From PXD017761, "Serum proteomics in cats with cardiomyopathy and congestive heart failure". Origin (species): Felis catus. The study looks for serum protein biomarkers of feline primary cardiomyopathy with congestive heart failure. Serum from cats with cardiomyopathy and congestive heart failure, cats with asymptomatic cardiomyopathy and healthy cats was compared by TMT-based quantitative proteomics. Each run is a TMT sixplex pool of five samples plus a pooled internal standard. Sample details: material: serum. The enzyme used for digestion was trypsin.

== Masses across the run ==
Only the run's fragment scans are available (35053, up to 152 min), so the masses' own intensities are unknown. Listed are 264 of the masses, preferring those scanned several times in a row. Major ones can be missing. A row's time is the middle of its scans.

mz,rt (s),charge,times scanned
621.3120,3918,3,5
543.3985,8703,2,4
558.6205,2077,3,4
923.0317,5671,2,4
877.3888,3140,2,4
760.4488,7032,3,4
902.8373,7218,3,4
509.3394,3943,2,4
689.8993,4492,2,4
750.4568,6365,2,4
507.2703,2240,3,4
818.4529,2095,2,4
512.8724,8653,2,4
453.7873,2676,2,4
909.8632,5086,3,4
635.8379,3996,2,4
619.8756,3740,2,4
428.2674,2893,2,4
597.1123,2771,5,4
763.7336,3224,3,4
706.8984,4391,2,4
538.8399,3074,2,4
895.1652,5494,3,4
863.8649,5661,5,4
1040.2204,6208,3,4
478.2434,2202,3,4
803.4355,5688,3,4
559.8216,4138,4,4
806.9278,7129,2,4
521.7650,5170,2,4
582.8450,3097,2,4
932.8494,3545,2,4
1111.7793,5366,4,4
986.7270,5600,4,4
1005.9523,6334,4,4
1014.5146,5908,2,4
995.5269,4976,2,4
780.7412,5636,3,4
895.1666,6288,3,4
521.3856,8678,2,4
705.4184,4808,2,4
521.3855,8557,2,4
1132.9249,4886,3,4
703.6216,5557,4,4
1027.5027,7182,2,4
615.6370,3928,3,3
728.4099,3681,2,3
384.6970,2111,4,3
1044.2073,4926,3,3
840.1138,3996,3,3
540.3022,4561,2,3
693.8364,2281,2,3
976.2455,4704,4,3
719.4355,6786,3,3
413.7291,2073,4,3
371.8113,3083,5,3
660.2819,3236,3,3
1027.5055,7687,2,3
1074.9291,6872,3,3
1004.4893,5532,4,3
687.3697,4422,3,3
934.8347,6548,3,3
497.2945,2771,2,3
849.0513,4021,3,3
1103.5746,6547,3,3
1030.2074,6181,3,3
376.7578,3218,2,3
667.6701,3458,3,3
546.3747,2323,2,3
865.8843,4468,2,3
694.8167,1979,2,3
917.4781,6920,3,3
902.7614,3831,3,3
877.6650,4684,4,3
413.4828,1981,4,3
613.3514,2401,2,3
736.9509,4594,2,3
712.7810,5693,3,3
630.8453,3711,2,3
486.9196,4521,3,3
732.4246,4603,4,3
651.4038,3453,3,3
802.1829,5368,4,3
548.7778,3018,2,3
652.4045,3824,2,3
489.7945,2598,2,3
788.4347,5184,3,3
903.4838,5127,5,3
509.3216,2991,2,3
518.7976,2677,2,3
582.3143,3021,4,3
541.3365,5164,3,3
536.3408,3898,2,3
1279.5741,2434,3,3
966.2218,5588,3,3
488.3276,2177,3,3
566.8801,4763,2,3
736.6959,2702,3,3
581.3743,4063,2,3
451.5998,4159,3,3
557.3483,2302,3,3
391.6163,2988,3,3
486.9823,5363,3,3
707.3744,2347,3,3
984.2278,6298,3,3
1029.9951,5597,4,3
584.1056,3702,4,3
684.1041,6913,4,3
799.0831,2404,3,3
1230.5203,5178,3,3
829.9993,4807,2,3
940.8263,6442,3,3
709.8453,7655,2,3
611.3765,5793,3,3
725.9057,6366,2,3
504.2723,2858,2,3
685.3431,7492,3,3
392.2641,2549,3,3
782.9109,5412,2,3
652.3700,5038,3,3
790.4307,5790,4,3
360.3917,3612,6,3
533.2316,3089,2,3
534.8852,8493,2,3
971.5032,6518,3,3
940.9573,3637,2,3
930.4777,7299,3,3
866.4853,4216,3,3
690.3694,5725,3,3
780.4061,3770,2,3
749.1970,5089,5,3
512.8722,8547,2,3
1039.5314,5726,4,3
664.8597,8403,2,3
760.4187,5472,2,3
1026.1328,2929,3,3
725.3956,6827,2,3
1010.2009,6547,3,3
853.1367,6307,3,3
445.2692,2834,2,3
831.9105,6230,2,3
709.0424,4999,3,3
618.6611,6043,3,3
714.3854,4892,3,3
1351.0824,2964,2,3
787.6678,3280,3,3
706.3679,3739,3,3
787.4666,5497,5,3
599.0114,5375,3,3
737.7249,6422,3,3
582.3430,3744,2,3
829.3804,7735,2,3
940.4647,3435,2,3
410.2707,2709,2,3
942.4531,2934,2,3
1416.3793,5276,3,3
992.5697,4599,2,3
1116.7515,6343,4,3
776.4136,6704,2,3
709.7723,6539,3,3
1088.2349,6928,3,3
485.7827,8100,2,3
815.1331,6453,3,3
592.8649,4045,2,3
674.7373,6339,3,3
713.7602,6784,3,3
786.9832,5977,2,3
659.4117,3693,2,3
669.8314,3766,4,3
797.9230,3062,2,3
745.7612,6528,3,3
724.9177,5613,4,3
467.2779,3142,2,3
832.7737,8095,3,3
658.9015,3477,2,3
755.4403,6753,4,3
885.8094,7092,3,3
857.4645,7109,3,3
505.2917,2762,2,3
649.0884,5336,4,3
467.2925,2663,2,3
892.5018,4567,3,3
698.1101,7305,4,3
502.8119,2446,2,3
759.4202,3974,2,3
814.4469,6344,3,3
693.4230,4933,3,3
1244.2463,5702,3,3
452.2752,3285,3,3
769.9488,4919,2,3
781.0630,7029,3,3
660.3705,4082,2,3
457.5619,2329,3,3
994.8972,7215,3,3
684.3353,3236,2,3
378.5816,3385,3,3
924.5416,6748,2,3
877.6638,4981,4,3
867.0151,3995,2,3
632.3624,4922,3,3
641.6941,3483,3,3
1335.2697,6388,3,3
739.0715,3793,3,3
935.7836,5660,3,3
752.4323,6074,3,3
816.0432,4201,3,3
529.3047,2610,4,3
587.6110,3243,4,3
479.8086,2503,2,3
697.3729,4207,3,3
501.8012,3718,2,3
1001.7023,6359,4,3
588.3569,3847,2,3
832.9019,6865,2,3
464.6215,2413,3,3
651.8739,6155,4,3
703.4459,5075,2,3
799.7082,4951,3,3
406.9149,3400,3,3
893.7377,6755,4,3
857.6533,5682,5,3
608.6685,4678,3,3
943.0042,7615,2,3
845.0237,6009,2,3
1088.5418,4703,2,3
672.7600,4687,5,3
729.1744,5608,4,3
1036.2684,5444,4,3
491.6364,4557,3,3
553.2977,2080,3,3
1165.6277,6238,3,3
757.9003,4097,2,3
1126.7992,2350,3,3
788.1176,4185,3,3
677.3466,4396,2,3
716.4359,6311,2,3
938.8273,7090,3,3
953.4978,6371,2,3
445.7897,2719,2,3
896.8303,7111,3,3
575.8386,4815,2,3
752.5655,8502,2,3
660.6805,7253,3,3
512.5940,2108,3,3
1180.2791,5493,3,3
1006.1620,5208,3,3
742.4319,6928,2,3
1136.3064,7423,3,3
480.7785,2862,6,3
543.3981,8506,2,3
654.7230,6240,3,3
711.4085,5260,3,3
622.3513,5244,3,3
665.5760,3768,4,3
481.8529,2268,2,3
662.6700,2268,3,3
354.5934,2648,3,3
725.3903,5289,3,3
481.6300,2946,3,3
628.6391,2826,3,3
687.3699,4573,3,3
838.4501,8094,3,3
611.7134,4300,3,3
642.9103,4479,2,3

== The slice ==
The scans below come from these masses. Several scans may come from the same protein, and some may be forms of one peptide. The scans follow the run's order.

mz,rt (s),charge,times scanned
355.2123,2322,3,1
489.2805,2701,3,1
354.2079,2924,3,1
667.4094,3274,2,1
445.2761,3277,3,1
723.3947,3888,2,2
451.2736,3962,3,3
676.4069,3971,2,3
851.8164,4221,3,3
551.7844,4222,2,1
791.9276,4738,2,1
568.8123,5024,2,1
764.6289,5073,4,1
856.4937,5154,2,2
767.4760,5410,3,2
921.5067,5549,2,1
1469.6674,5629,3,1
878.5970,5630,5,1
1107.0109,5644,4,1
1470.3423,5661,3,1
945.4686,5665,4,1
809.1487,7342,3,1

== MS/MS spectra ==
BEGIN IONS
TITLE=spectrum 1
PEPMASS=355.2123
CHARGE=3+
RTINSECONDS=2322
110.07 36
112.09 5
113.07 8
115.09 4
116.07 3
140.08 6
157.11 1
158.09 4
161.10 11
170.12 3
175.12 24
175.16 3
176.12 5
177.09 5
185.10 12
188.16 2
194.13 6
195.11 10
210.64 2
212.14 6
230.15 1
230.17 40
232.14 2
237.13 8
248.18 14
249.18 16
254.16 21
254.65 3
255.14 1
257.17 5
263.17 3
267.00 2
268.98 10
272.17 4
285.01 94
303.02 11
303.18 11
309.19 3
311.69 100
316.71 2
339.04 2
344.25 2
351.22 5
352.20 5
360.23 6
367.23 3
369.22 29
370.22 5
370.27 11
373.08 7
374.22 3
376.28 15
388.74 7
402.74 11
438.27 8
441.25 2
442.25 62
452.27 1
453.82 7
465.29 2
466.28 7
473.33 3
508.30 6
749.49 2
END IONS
Fragment annotation:
112.09 imm R-NH3
157.11 y1-H2O
158.09 y1-NH3
175.12 y1
230.17 whole tag
254.16 y2-H2O
254.65 y4-NH3²⁺
255.14 y2-NH3
263.17 y4²⁺
272.17 y2
303.18 y5-NH3²⁺
311.69 y5²⁺
351.22 y3-H2O
352.20 y3-NH3
369.22 y3
442.25 b2
508.30 y4-NH3
Candidates, best first: {"[TMT6plex]-PDPRPPR": "90%"}

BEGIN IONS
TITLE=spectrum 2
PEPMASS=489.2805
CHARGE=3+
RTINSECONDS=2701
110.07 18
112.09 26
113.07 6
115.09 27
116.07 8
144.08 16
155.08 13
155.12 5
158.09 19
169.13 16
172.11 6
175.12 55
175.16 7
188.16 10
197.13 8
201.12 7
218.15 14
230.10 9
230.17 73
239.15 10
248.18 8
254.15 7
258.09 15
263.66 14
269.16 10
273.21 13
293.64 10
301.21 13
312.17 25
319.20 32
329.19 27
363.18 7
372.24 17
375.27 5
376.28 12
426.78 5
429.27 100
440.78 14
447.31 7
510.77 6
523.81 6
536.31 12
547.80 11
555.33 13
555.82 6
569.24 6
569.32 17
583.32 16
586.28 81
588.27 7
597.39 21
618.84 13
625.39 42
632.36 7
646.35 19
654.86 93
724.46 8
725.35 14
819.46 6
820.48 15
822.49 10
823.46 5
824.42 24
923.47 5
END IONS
Fragment annotation:
112.09 imm R-NH3
155.08 int. GP
158.09 y1-NH3
169.13 int. PV-CO
175.12 y1
197.13 int. PV
230.10 int. PC[Carbamidomethyl]-CO
230.17 whole tag
254.15 int. GPV
258.09 int. PC[Carbamidomethyl]
273.21 a1
293.64 y5²⁺
312.17 y3-NH3
329.19 y3
363.18 y6-NH3²⁺
372.24 b2
429.27 b3
440.78 b7²⁺
547.80 y10²⁺
569.24 y5-NH3
569.32 b9²⁺
583.32 y11²⁺
586.28 y5
597.39 a5
625.39 b5
724.46 b6
725.35 y6-NH3
824.42 y7-NH3
Candidates, best first: {"[TMT6plex]-AAGPVVRPC[Carbamidomethyl]PGR": "99%"}
Source protein: Alpha-2-HS-glycoprotein (AHSG, A0ABI7YYG7)

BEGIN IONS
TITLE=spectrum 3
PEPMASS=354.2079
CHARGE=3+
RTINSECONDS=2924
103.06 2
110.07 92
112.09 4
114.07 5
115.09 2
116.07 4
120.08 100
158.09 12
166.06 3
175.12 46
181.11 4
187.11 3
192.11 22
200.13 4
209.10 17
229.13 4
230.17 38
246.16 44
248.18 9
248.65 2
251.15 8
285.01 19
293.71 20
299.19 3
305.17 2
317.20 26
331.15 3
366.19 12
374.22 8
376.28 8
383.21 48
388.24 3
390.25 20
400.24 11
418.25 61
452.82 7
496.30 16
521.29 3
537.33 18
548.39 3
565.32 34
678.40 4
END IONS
Fragment annotation:
110.07 imm H
112.09 imm R-NH3
120.08 imm F
158.09 y1-NH3
175.12 y1
181.11 int. HA-CO
192.11 y3²⁺
209.10 int. HA
229.13 y2-NH3
230.17 whole tag
246.16 y2
248.65 y4²⁺
251.15 int. LH
317.20 b1
366.19 y3-NH3
383.21 y3
390.25 a2
400.24 b2-H2O
418.25 b2
496.30 y4
537.33 a3
565.32 b3
678.40 b4
Candidates, best first: {"[TMT6plex]-STFLHAR": "99%"}
Source protein: MACPF domain-containing protein (DNER, A0ABI8A6C1)

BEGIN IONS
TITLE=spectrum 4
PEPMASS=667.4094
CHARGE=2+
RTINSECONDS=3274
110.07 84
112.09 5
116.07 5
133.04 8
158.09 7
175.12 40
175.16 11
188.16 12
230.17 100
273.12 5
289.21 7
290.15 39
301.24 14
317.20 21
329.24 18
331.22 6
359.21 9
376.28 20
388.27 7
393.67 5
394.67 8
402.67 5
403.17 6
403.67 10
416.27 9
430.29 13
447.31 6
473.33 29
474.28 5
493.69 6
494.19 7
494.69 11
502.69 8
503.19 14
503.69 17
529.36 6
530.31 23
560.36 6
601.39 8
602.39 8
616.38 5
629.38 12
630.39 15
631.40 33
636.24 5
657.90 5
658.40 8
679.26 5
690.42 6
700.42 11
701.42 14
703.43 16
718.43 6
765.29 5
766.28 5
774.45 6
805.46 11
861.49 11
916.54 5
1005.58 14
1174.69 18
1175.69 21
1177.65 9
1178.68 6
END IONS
Fragment annotation:
230.17 whole tag
301.24 a1
329.24 b1
376.28 y1
430.29 b2
473.33 y2
529.36 b3
560.36 y3
616.38 b4
631.40 y4
658.40 prec-H2O²⁺
700.42 y5-H2O
718.43 y5
774.45 b6
805.46 y6
861.49 b7
1005.58 y8
Candidates, best first: {"[TMT6plex]-VTVSSASPK[TMT6plex]": "99%"}
Source protein: IgH variable region (A0A291NGU8)

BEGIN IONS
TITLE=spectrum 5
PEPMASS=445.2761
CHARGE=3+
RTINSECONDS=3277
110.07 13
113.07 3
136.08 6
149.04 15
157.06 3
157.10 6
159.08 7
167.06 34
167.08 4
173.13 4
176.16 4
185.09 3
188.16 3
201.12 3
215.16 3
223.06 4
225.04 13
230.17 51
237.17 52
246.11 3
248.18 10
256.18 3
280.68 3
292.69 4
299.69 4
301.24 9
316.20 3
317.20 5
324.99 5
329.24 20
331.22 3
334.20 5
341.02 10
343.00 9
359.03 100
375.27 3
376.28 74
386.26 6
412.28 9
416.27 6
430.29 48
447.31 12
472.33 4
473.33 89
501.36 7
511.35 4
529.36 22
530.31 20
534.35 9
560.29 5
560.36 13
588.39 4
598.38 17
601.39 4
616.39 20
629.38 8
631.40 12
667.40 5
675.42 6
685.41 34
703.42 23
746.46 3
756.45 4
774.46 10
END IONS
Same neutral mass as scan 4, in a different charge state and at about the same time. Shared peaks include that scan's b2, b3, b4, b6, y1, y2, y3 and y4.
Fragment annotation:
157.10 int. SP-CO
159.08 int. SA
167.08 int. SP-H2O
173.13 int. TV-CO
185.09 int. SP
201.12 int. TV
230.17 whole tag
237.17 y2²⁺
246.11 int. SSA
280.68 y3²⁺
301.24 a1
316.20 y4²⁺
329.24 b1
376.28 y1
412.28 b2-H2O
430.29 b2
473.33 y2
501.36 a3
511.35 b3-H2O
529.36 b3
560.36 y3
588.39 a4
598.38 b4-H2O
616.39 b4
631.40 y4
675.42 a5
685.41 b5-H2O
703.42 b5
746.46 a6
756.45 b6-H2O
774.46 b6
Candidates, best first: {"[TMT6plex]-VTVSSASPK[TMT6plex]": "99%"}
Source protein: IgH variable region (A0A291NGU8)

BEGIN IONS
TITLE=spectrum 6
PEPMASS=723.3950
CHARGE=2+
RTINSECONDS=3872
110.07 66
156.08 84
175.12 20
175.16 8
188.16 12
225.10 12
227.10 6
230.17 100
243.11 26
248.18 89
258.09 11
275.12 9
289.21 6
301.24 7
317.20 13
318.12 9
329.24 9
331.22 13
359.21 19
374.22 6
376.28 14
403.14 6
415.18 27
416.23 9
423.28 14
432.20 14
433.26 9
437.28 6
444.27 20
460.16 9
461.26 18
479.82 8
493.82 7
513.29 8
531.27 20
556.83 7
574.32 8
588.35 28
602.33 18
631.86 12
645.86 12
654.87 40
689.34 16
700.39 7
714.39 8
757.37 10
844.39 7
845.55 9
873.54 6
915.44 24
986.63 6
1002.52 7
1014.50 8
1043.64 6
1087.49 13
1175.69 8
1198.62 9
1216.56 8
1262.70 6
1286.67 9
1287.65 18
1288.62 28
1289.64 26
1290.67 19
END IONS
Fragment annotation:
230.17 whole tag
289.21 a1
317.20 b1
376.28 y1
714.39 prec-NH3²⁺
Candidates, best first: {"[TMT6plex]-SMSSSGFGVK[TMT6plex] selected as M+1": "20%", "[TMT6plex]-SRREGSAGSGPR": "15%"}
Source protein: MACPF domain-containing protein (DNER, A0ABI8A6C1), if the peptide is right

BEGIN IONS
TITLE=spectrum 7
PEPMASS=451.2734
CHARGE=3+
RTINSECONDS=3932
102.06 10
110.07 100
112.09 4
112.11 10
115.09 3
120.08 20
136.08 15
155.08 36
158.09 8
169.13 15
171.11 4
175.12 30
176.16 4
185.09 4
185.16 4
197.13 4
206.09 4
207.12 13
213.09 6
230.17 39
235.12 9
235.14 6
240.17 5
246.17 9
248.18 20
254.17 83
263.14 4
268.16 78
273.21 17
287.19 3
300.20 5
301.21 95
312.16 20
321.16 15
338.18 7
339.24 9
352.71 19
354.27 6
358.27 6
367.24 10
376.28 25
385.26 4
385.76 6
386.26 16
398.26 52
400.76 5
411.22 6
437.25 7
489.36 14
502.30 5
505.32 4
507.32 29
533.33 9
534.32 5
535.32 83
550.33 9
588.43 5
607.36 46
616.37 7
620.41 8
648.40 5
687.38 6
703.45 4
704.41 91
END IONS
Fragment annotation:
110.07 imm H
112.09 imm R-NH3
136.08 imm Y
155.08 int. PG
158.09 y1-NH3
171.11 int. GL
175.12 y1
207.12 int. PH-CO
230.17 whole tag
235.12 int. PH
235.14 int. VY-CO
263.14 int. VY
268.16 b3²⁺
273.21 a1
301.21 b1
321.16 y2-NH3
338.18 y2
352.71 y6²⁺
367.24 int. PGLV
398.26 b2
437.25 y3
507.32 a3
535.32 b3
550.33 y4
607.36 y5
620.41 a4
648.40 b4
687.38 y6-NH3
704.41 y6
Candidates, best first: {"[TMT6plex]-APHIPGLVYR": "99%"}
Source protein: Alpha-2-HS-glycoprotein (AHSG, A0ABI7YYG7)

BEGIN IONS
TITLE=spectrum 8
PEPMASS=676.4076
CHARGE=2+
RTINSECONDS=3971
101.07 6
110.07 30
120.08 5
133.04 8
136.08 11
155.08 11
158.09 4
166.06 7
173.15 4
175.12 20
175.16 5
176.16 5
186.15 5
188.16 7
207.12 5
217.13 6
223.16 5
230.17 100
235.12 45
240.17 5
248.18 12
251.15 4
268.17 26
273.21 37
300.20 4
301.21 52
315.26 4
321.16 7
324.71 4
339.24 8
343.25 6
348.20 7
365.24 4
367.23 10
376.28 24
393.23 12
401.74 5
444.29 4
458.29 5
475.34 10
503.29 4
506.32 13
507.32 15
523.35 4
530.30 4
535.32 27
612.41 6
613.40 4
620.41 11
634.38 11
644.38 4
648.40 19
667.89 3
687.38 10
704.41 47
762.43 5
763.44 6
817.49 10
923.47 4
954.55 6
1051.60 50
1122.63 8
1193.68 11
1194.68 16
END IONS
The same neutral mass as scan 7, at another charge. The peaks in common include that scan's b1, b3, b4, y1 and y6.
Fragment annotation:
110.07 imm H
136.08 imm Y
155.08 int. PG
158.09 y1-NH3
175.12 y1
207.12 int. PH-CO
223.16 int. HI-CO
230.17 whole tag
235.12 int. PH
251.15 int. HI
268.17 int. IPG
273.21 a1
301.21 b1
321.16 y2-NH3
348.20 int. PHI
367.23 int. PGLV
401.74 b6²⁺
458.29 b7²⁺
507.32 a3
530.30 int. PGLVY
535.32 b3
620.41 a4
648.40 b4
667.89 prec-NH3²⁺
687.38 y6-NH3
704.41 y6
817.49 y7
954.55 y8
1051.60 y9
Candidates, best first: {"[TMT6plex]-APHIPGLVYR": "99%"}
Source protein: Alpha-2-HS-glycoprotein (AHSG, A0ABI7YYG7)

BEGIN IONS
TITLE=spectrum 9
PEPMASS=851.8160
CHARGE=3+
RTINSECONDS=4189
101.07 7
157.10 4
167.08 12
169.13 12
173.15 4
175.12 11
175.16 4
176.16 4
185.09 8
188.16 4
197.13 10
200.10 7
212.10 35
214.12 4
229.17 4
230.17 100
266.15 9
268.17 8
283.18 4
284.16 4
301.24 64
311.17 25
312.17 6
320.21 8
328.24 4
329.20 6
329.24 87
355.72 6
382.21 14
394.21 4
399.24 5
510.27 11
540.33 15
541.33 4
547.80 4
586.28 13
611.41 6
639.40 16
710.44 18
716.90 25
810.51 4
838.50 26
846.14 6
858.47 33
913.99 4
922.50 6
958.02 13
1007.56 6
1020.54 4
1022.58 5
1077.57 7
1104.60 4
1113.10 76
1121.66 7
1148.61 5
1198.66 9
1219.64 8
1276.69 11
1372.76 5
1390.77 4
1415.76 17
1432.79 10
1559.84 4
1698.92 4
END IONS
Compared with scan 2, the neutral mass is about 1087.61 Da heavier. The peaks in common include that scan's y1, y3, y5 and y10²⁺.
Fragment annotation:
101.07 imm Q
157.10 int. PS-CO
167.08 int. PS-H2O
169.13 int. VP-CO
175.12 y1
185.09 int. PS
197.13 int. VP
200.10 int. AQ
212.10 int. PN
214.12 int. NV
230.17 whole tag
266.15 int. PSV-H2O
268.17 int. PVA
284.16 int. PSV
301.24 a1
311.17 int. PNV
312.17 y3-NH3
329.20 y3
329.24 b1
382.21 int. PNVA
510.27 int. PNVAQ
540.33 b3
547.80 y10²⁺
586.28 y5
611.41 a4
639.40 b4
710.44 b5
716.90 y14²⁺
810.51 a6
838.50 b6
846.14 prec-NH3³⁺
858.47 y17²⁺
913.99 y18-NH3²⁺
922.50 y18²⁺
958.02 y19²⁺
1007.56 y20²⁺
1020.54 y9-NH3
1022.58 b8
1077.57 y10-NH3
1121.66 b9
1148.61 y11-NH3
1219.64 y12-NH3
1415.76 y14-NH3
1432.79 y14
1698.92 y17-NH3
Candidates, best first: {"[TMT6plex]-VPNVAQPSVPVAAGPVVRPC[Carbamidomethyl]PGR": "99%"}
Source protein: Alpha-2-HS-glycoprotein (AHSG, A0ABI7YYG7)

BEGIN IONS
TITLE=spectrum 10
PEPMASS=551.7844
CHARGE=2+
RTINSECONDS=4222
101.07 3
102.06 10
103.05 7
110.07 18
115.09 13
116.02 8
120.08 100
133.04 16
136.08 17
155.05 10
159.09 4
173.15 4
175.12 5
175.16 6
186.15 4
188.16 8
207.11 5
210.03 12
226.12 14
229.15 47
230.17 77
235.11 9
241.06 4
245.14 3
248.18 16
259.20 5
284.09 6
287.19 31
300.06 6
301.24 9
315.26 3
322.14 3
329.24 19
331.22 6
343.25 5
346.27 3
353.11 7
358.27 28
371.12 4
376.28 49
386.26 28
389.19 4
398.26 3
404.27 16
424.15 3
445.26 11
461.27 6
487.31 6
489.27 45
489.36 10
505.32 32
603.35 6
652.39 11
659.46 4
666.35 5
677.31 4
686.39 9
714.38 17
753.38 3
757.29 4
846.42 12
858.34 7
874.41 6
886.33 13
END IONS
Fragment annotation:
101.07 imm Q
133.04 imm C(cam)
229.15 y2
230.17 whole tag
301.24 a1
329.24 b1
389.19 y3
461.27 a2
489.27 b2
686.39 a4
714.38 b4
846.42 a5
874.41 b5
Candidates, best first: {"[TMT6plex]-VC[Carbamidomethyl]PQC[Carbamidomethyl]PL": "90%"}
Source protein: Alpha-2-HS-glycoprotein (AHSG, A0ABI7YYG7)

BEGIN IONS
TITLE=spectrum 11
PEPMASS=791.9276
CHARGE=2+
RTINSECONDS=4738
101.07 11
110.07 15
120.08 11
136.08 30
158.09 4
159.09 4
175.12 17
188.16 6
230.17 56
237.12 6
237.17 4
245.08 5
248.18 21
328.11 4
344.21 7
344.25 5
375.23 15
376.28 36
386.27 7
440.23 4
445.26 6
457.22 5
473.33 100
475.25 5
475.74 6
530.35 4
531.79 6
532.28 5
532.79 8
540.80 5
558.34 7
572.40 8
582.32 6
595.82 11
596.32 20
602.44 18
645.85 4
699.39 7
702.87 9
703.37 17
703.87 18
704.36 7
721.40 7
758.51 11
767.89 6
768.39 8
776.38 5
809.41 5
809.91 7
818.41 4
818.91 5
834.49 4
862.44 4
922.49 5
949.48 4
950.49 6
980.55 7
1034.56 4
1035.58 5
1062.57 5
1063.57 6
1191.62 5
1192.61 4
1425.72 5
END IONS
Fragment annotation:
101.07 imm Q
136.08 imm Y
158.09 y1-NH3
175.12 y1
230.17 whole tag
344.21 b1
375.23 y3
445.26 b2
530.35 a3
558.34 b3
721.40 b4
834.49 b5
862.44 y7
Candidates, best first: {"[TMT6plex]-NTLYLQMDSLR": "80%"}
Source protein: IgH variable region (A0A291NGU8), if the peptide is right

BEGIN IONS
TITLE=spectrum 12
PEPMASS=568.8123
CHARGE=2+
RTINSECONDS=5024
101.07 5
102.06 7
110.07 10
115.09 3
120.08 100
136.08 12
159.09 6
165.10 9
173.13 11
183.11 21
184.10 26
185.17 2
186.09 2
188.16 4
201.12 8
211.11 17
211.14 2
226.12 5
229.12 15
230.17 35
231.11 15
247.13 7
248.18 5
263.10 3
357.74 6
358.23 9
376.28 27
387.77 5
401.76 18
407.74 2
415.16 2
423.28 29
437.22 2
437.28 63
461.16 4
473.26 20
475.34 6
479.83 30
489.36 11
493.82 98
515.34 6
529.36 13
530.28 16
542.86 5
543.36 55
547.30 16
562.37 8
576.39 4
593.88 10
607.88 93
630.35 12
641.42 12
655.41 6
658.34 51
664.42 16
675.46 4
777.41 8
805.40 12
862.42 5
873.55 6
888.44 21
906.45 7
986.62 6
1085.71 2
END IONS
Fragment annotation:
101.07 imm Q
120.08 imm F
230.17 whole tag
358.23 b1
473.26 b2
530.28 b3
630.35 a4
658.34 b4
777.41 a5
805.40 b5
888.44 b6-H2O
906.45 b6
Candidates, best first: {"[TMT6plex]-QDGQFTVL": "95%"}
Source protein: Alpha-2-HS-glycoprotein (AHSG, A0ABI7YYG7)

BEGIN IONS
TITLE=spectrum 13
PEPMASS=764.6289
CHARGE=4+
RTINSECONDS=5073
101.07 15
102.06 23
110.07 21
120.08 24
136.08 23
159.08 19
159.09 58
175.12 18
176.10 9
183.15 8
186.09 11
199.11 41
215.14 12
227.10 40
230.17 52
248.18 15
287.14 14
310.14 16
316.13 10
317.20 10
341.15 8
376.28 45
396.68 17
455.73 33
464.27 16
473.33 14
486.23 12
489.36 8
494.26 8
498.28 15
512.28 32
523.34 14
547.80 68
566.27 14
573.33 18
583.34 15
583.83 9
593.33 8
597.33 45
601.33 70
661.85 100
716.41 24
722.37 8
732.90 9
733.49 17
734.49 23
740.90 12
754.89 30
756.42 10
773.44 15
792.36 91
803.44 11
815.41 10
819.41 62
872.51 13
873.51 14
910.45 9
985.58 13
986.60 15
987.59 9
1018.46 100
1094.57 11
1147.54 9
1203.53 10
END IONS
Fragment annotation: no ion series assigned
Candidates, best first: none found

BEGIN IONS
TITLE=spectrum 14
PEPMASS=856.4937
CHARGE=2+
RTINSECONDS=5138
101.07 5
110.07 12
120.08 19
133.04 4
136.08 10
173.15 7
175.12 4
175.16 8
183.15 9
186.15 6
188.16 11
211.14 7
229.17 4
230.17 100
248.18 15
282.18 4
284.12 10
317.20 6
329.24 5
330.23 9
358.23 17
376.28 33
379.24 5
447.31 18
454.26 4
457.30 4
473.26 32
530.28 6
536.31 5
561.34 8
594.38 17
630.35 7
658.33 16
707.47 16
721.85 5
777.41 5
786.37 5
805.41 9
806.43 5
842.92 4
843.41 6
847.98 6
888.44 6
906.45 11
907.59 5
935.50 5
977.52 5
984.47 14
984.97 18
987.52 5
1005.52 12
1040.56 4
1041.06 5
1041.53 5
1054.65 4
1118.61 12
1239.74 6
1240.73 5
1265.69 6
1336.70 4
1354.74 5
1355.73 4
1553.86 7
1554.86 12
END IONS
Compared with scan 12, this peptide measures about 575.36 Da heavier. Recurring here: scan 12's b1, b2, b3, b4, b5 and b6.
Fragment annotation:
101.07 imm Q
120.08 imm F
230.17 whole tag
330.23 a1
358.23 b1
376.28 y1
447.31 y2
473.26 b2
530.28 b3
594.38 y3
658.33 b4
707.47 y4
777.41 a5
805.41 b5
847.98 prec-NH3²⁺
888.44 b6-H2O
906.45 b6
907.59 y6
977.52 a7
987.52 b7-H2O
1005.52 b7
1054.65 y7
1118.61 b8
1239.74 y9
1336.70 b10
Candidates, best first: {"[TMT6plex]-QDGQFTVLFAK[TMT6plex]": "99%"}
Source protein: Alpha-2-HS-glycoprotein (AHSG, A0ABI7YYG7)

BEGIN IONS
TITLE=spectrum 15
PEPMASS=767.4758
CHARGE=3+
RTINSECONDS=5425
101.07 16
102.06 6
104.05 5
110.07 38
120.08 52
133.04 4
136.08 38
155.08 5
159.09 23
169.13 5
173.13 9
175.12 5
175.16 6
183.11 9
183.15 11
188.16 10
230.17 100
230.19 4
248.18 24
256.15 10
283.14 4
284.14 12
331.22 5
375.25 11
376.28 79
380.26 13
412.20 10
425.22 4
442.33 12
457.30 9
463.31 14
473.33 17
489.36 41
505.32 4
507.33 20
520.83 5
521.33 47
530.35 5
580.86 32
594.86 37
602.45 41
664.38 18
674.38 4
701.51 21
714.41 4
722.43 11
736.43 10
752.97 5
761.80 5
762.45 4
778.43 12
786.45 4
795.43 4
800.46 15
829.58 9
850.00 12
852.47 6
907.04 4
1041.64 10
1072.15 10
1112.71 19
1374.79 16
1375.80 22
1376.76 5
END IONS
Fragment annotation:
101.07 imm Q
120.08 imm F
155.08 int. PG
159.09 imm W
230.17 whole tag
256.15 int. PW-CO
283.14 int. PGQ
284.14 int. PW
331.22 b1
376.28 y1
380.26 b3²⁺
412.20 int. PWQ
457.30 b5²⁺
489.36 y2
521.33 b6²⁺
594.86 b7²⁺
602.45 y3
701.51 y4
714.41 y10-NH3²⁺
736.43 b9²⁺
761.80 prec-NH3³⁺
800.46 b10²⁺
829.58 y5
850.00 b11²⁺
1041.64 b6
1112.71 y7
Candidates, best first: {"[TMT6plex]-TAK[TMT6plex]PGQFPWQVLLK[TMT6plex]": "99%"}
Source protein: Coagulation factor IX (F9, Q6SA95)

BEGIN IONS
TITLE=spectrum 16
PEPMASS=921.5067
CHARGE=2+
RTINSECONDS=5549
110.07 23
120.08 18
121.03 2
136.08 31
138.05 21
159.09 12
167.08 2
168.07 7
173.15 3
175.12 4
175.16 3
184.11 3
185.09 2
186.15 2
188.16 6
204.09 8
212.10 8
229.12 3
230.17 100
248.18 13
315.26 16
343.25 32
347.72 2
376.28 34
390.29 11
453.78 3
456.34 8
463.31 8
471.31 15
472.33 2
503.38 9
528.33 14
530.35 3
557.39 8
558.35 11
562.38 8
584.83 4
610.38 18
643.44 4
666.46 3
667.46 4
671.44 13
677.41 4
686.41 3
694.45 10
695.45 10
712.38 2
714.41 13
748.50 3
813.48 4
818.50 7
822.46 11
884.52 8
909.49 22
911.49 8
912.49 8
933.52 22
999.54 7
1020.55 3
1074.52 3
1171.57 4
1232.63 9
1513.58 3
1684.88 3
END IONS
Fragment annotation: no ion series assigned
Candidates, best first: not identified

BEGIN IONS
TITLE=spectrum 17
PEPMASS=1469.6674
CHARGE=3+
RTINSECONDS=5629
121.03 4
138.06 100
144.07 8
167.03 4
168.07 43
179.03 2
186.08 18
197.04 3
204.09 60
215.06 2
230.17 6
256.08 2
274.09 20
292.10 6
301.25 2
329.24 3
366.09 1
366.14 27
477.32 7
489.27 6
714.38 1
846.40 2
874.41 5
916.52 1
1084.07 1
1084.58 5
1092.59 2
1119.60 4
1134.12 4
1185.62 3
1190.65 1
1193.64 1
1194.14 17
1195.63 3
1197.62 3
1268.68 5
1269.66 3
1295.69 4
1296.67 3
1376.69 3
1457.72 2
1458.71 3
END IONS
Fragment annotation:
138.06 HexNAc fragment
144.07 HexNAc fragment
168.07 HexNAc-2H2O
186.08 HexNAc-H2O
204.09 HexNAc
230.17 whole tag
301.25 a1
329.24 b1
366.14 HexHexNAc
477.32 y2
489.27 b2
714.38 b4
874.41 b5
916.52 y6
1092.59 Y0²⁺
1194.14 Y1²⁺
1197.62 b8
1268.68 b9
1295.69 Y2²⁺
1457.72 Y4²⁺
Candidates, best first: {"[TMT6plex]-VC[Carbamidomethyl]PQC[Carbamidomethyl]PLLAPLNDTK[TMT6plex] with an N-glycan of about 2223 Da, composition not settled": "90%"}
Source protein: Alpha-2-HS-glycoprotein (AHSG, A0ABI7YYG7)

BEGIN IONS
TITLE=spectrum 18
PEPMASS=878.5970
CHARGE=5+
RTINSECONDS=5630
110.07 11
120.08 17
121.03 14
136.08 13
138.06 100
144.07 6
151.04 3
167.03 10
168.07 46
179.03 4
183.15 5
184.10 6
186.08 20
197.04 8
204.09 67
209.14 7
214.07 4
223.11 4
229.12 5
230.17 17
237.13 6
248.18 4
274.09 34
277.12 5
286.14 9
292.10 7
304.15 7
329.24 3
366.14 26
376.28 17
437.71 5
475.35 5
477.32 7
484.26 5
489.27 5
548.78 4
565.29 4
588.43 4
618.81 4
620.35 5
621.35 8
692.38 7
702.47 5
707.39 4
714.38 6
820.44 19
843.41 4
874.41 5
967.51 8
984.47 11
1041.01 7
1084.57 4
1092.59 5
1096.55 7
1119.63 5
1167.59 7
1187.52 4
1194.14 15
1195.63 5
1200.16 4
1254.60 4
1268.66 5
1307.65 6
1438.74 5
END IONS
Fragment annotation:
138.06 HexNAc fragment
144.07 HexNAc fragment
168.07 HexNAc-2H2O
186.08 HexNAc-H2O
204.09 HexNAc
230.17 whole tag
274.09 NeuAc-H2O
292.10 NeuAc
329.24 b1
366.14 HexHexNAc
376.28 y1
477.32 y2
484.26 int. C[Carbamidomethyl]PLL
489.27 b2
714.38 b4
874.41 b5
1084.57 b7
1092.59 Y0²⁺
1194.14 Y1²⁺
1268.66 b9
Candidates, best first: {"[TMT6plex]-VC[Carbamidomethyl]PQC[Carbamidomethyl]PLLAPLN[Glycan:HexNAc4Hex5NeuAc2]DTK[TMT6plex]": "90%"}
Source protein: Alpha-2-HS-glycoprotein (AHSG, A0ABI7YYG7)

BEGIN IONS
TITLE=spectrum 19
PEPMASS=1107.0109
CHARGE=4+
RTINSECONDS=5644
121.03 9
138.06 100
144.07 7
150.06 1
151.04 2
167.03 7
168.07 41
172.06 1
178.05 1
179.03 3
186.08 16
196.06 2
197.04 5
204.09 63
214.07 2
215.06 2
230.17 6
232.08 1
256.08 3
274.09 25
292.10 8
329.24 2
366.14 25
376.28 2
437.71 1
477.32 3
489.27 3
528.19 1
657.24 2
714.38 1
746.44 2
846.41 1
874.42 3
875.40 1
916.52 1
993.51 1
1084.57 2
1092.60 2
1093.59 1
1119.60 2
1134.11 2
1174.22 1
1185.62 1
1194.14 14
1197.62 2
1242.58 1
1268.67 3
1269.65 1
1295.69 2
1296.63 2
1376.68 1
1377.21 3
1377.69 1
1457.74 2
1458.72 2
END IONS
Fragment annotation:
138.06 HexNAc fragment
144.07 HexNAc fragment
168.07 HexNAc-2H2O
186.08 HexNAc-H2O
204.09 HexNAc
230.17 whole tag
329.24 b1
366.14 HexHexNAc
376.28 y1
477.32 y2
489.27 b2
528.19 Hex2HexNAc
714.38 b4
874.42 b5
916.52 y6
1084.57 b7
1092.60 Y0²⁺
1194.14 Y1²⁺
1197.62 b8
1268.67 b9
1295.69 Y2²⁺
1457.74 Y4²⁺
Candidates, best first: {"[TMT6plex]-VC[Carbamidomethyl]PQC[Carbamidomethyl]PLLAPLNDTK[TMT6plex] carrying about 2239 Da of N-glycan of unsettled composition, taking the precursor as the M+2 isotope peak": "90%"}
Source protein: Alpha-2-HS-glycoprotein (AHSG, A0ABI7YYG7)

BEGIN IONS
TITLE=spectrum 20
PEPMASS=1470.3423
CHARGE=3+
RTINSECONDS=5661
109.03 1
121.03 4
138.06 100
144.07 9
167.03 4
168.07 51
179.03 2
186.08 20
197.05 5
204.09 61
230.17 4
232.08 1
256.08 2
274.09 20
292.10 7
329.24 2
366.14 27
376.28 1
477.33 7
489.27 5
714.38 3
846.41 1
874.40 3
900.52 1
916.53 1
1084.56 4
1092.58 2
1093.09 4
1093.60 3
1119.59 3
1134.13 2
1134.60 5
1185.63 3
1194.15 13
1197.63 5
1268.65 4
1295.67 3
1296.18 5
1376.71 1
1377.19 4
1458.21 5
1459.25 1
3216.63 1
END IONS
Fragment annotation:
138.06 HexNAc fragment
144.07 HexNAc fragment
168.07 HexNAc-2H2O
186.08 HexNAc-H2O
204.09 HexNAc
230.17 whole tag
329.24 b1
366.14 HexHexNAc
376.28 y1
477.33 y2
489.27 b2
714.38 b4
846.41 a5
874.40 b5
916.53 y6
1084.56 b7
1092.58 Y0²⁺
1093.09 Y0²⁺ iso1
1194.15 Y1²⁺
1197.63 b8
1268.65 b9
1295.67 Y2²⁺
1296.18 Y2²⁺ iso1
1376.71 Y3²⁺
Candidates, best first: {"[TMT6plex]-VC[Carbamidomethyl]PQC[Carbamidomethyl]PLLAPLNDTK[TMT6plex] plus an N-glycan near 2223 Da; its composition is open, taking the precursor as the M+2 isotope peak": "90%"}
Source protein: Alpha-2-HS-glycoprotein (AHSG, A0ABI7YYG7)

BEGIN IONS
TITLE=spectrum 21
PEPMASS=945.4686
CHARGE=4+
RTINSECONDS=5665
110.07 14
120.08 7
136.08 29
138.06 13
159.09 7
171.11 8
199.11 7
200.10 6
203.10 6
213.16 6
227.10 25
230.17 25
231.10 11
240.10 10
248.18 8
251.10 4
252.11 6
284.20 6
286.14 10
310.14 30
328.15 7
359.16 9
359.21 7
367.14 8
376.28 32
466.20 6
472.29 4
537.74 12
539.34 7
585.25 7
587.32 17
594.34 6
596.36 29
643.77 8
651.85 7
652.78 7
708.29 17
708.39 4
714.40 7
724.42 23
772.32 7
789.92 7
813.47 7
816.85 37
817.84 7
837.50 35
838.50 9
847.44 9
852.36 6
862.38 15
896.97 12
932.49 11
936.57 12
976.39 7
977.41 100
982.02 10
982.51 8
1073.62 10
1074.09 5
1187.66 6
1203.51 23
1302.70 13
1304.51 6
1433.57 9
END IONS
Fragment annotation:
110.07 imm H
136.08 imm Y
171.11 int. VA
199.11 int. PE-CO
200.10 int. QA
203.10 int. ET-CO
213.16 int. LV
227.10 int. PE
230.17 whole tag
231.10 int. ET
252.11 int. NH
284.20 int. ALV
286.14 int. AVD
310.14 int. PET-H2O
328.15 int. PET
359.16 int. TEQ
359.21 b1
367.14 int. N[Deamidated]NH
376.28 y1
466.20 int. N[Deamidated]NHV
472.29 b2
539.34 y2
585.25 int. PETEQ
587.32 b3
594.34 y8²⁺
596.36 y3
651.85 y9²⁺
708.39 y10²⁺
724.42 y4
789.92 y11²⁺
837.50 y5
847.44 y12²⁺
862.38 b5
896.97 y13²⁺
932.49 y14²⁺
936.57 y6
977.41 b6
982.02 y15²⁺
1073.62 y7
1074.09 y17²⁺
1187.66 y8
1203.51 b8
1302.70 y9
Candidates, best first: {"[TMT6plex]-ELDC[Carbamidomethyl]DDPETEQAALVAVDYIN[Deamidated]NHVLQGYK[TMT6plex]": "90%", "[TMT6plex]-ELDC[Carbamidomethyl]DDPETEQAALVAVDYINN[Deamidated]HVLQGYK[TMT6plex]": "10%"}
Source protein: Alpha-2-HS-glycoprotein (AHSG, A0ABI7YYG7)

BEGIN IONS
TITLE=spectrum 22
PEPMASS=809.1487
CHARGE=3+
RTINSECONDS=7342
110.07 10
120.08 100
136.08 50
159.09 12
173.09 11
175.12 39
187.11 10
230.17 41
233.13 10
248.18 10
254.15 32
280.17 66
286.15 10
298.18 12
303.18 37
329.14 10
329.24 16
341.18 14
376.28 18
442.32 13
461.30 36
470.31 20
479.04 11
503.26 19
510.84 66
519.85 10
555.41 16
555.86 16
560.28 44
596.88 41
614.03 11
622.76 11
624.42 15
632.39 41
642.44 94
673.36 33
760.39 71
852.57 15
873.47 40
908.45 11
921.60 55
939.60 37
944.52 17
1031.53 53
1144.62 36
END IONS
Fragment annotation:
173.09 int. AT
175.12 y1
187.11 int. SV
230.17 whole tag
280.17 int. LSP-H2O
286.15 y2-NH3
298.18 int. LSP
303.18 y2
329.14 int. AEQ
329.24 b1
442.32 b2
503.26 y4
555.41 b3
560.28 y5
624.42 b4-H2O
642.44 b4
673.36 y6
760.39 y7
852.57 b6
873.47 y8
921.60 b7-H2O
939.60 b7
944.52 y9
1031.53 y10
1144.62 y11
Candidates, best first: {"[TMT6plex]-VLLSPLSVATALSALSLGAEQR": "99%"}
Source protein: Pigment epithelium-derived factor (SERPINF1, Q95121, Bos taurus), a common contaminant

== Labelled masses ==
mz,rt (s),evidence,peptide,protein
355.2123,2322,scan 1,[TMT6plex]-PDPRPPR,-
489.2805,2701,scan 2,[TMT6plex]-AAGPVVRPC[Carbamidomethyl]PGR,AHSG
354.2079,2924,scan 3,[TMT6plex]-STFLHAR,DNER
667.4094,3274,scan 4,[TMT6plex]-VTVSSASPK[TMT6plex],IgH variable region (A0A291NGU8)
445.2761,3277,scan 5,[TMT6plex]-VTVSSASPK[TMT6plex],IgH variable region (A0A291NGU8)
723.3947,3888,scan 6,[TMT6plex]-SMSSSGFGVK[TMT6plex] selected as M+1 (only a guess),"DNER, if the peptide is right"
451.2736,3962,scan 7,[TMT6plex]-APHIPGLVYR,AHSG
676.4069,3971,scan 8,[TMT6plex]-APHIPGLVYR,AHSG
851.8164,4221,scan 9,[TMT6plex]-VPNVAQPSVPVAAGPVVRPC[Carbamidomethyl]PGR,AHSG
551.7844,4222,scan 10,[TMT6plex]-VC[Carbamidomethyl]PQC[Carbamidomethyl]PL,AHSG
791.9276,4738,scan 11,[TMT6plex]-NTLYLQMDSLR (uncertain),"IgH variable region (A0A291NGU8), if the peptide is right"
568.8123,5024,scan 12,[TMT6plex]-QDGQFTVL,AHSG
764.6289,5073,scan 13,unknown,-
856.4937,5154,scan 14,[TMT6plex]-QDGQFTVLFAK[TMT6plex],AHSG
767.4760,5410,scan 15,[TMT6plex]-TAK[TMT6plex]PGQFPWQVLLK[TMT6plex],F9
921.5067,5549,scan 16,unknown,-
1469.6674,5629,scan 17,[TMT6plex]-VC[Carbamidomethyl]PQC[Carbamidomethyl]PLLAPLNDTK[TMT6plex] plus an N-glycan near 2223 Da; its composition is open,AHSG
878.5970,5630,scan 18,[TMT6plex]-VC[Carbamidomethyl]PQC[Carbamidomethyl]PLLAPLN[Glycan:HexNAc4Hex5NeuAc2]DTK[TMT6plex],AHSG
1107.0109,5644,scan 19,"[TMT6plex]-VC[Carbamidomethyl]PQC[Carbamidomethyl]PLLAPLNDTK[TMT6plex] plus an N-glycan near 2239 Da; its composition is open, taking the precursor as the M+2 isotope peak",AHSG
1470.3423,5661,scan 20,"[TMT6plex]-VC[Carbamidomethyl]PQC[Carbamidomethyl]PLLAPLNDTK[TMT6plex], glycosylated (about 2223 Da of glycan, composition uncertain), taking the precursor as the M+2 isotope peak",AHSG
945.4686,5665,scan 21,[TMT6plex]-ELDC[Carbamidomethyl]DDPETEQAALVAVDYIN[Deamidated]NHVLQGYK[TMT6plex] (site uncertain),AHSG
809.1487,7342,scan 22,[TMT6plex]-VLLSPLSVATALSALSLGAEQR,"SERPINF1 of Bos taurus, a contaminant"

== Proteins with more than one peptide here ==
- Scans 2, 7, 8, 9, 10, 12, 14, 17, 18, 19, 20 and 21: 8 peptides of Alpha-2-HS-glycoprotein (AHSG, A0ABI7YYG7). These scans cover residues 19-57, 121-131, 145-159 and 333-355 of its 361 residues.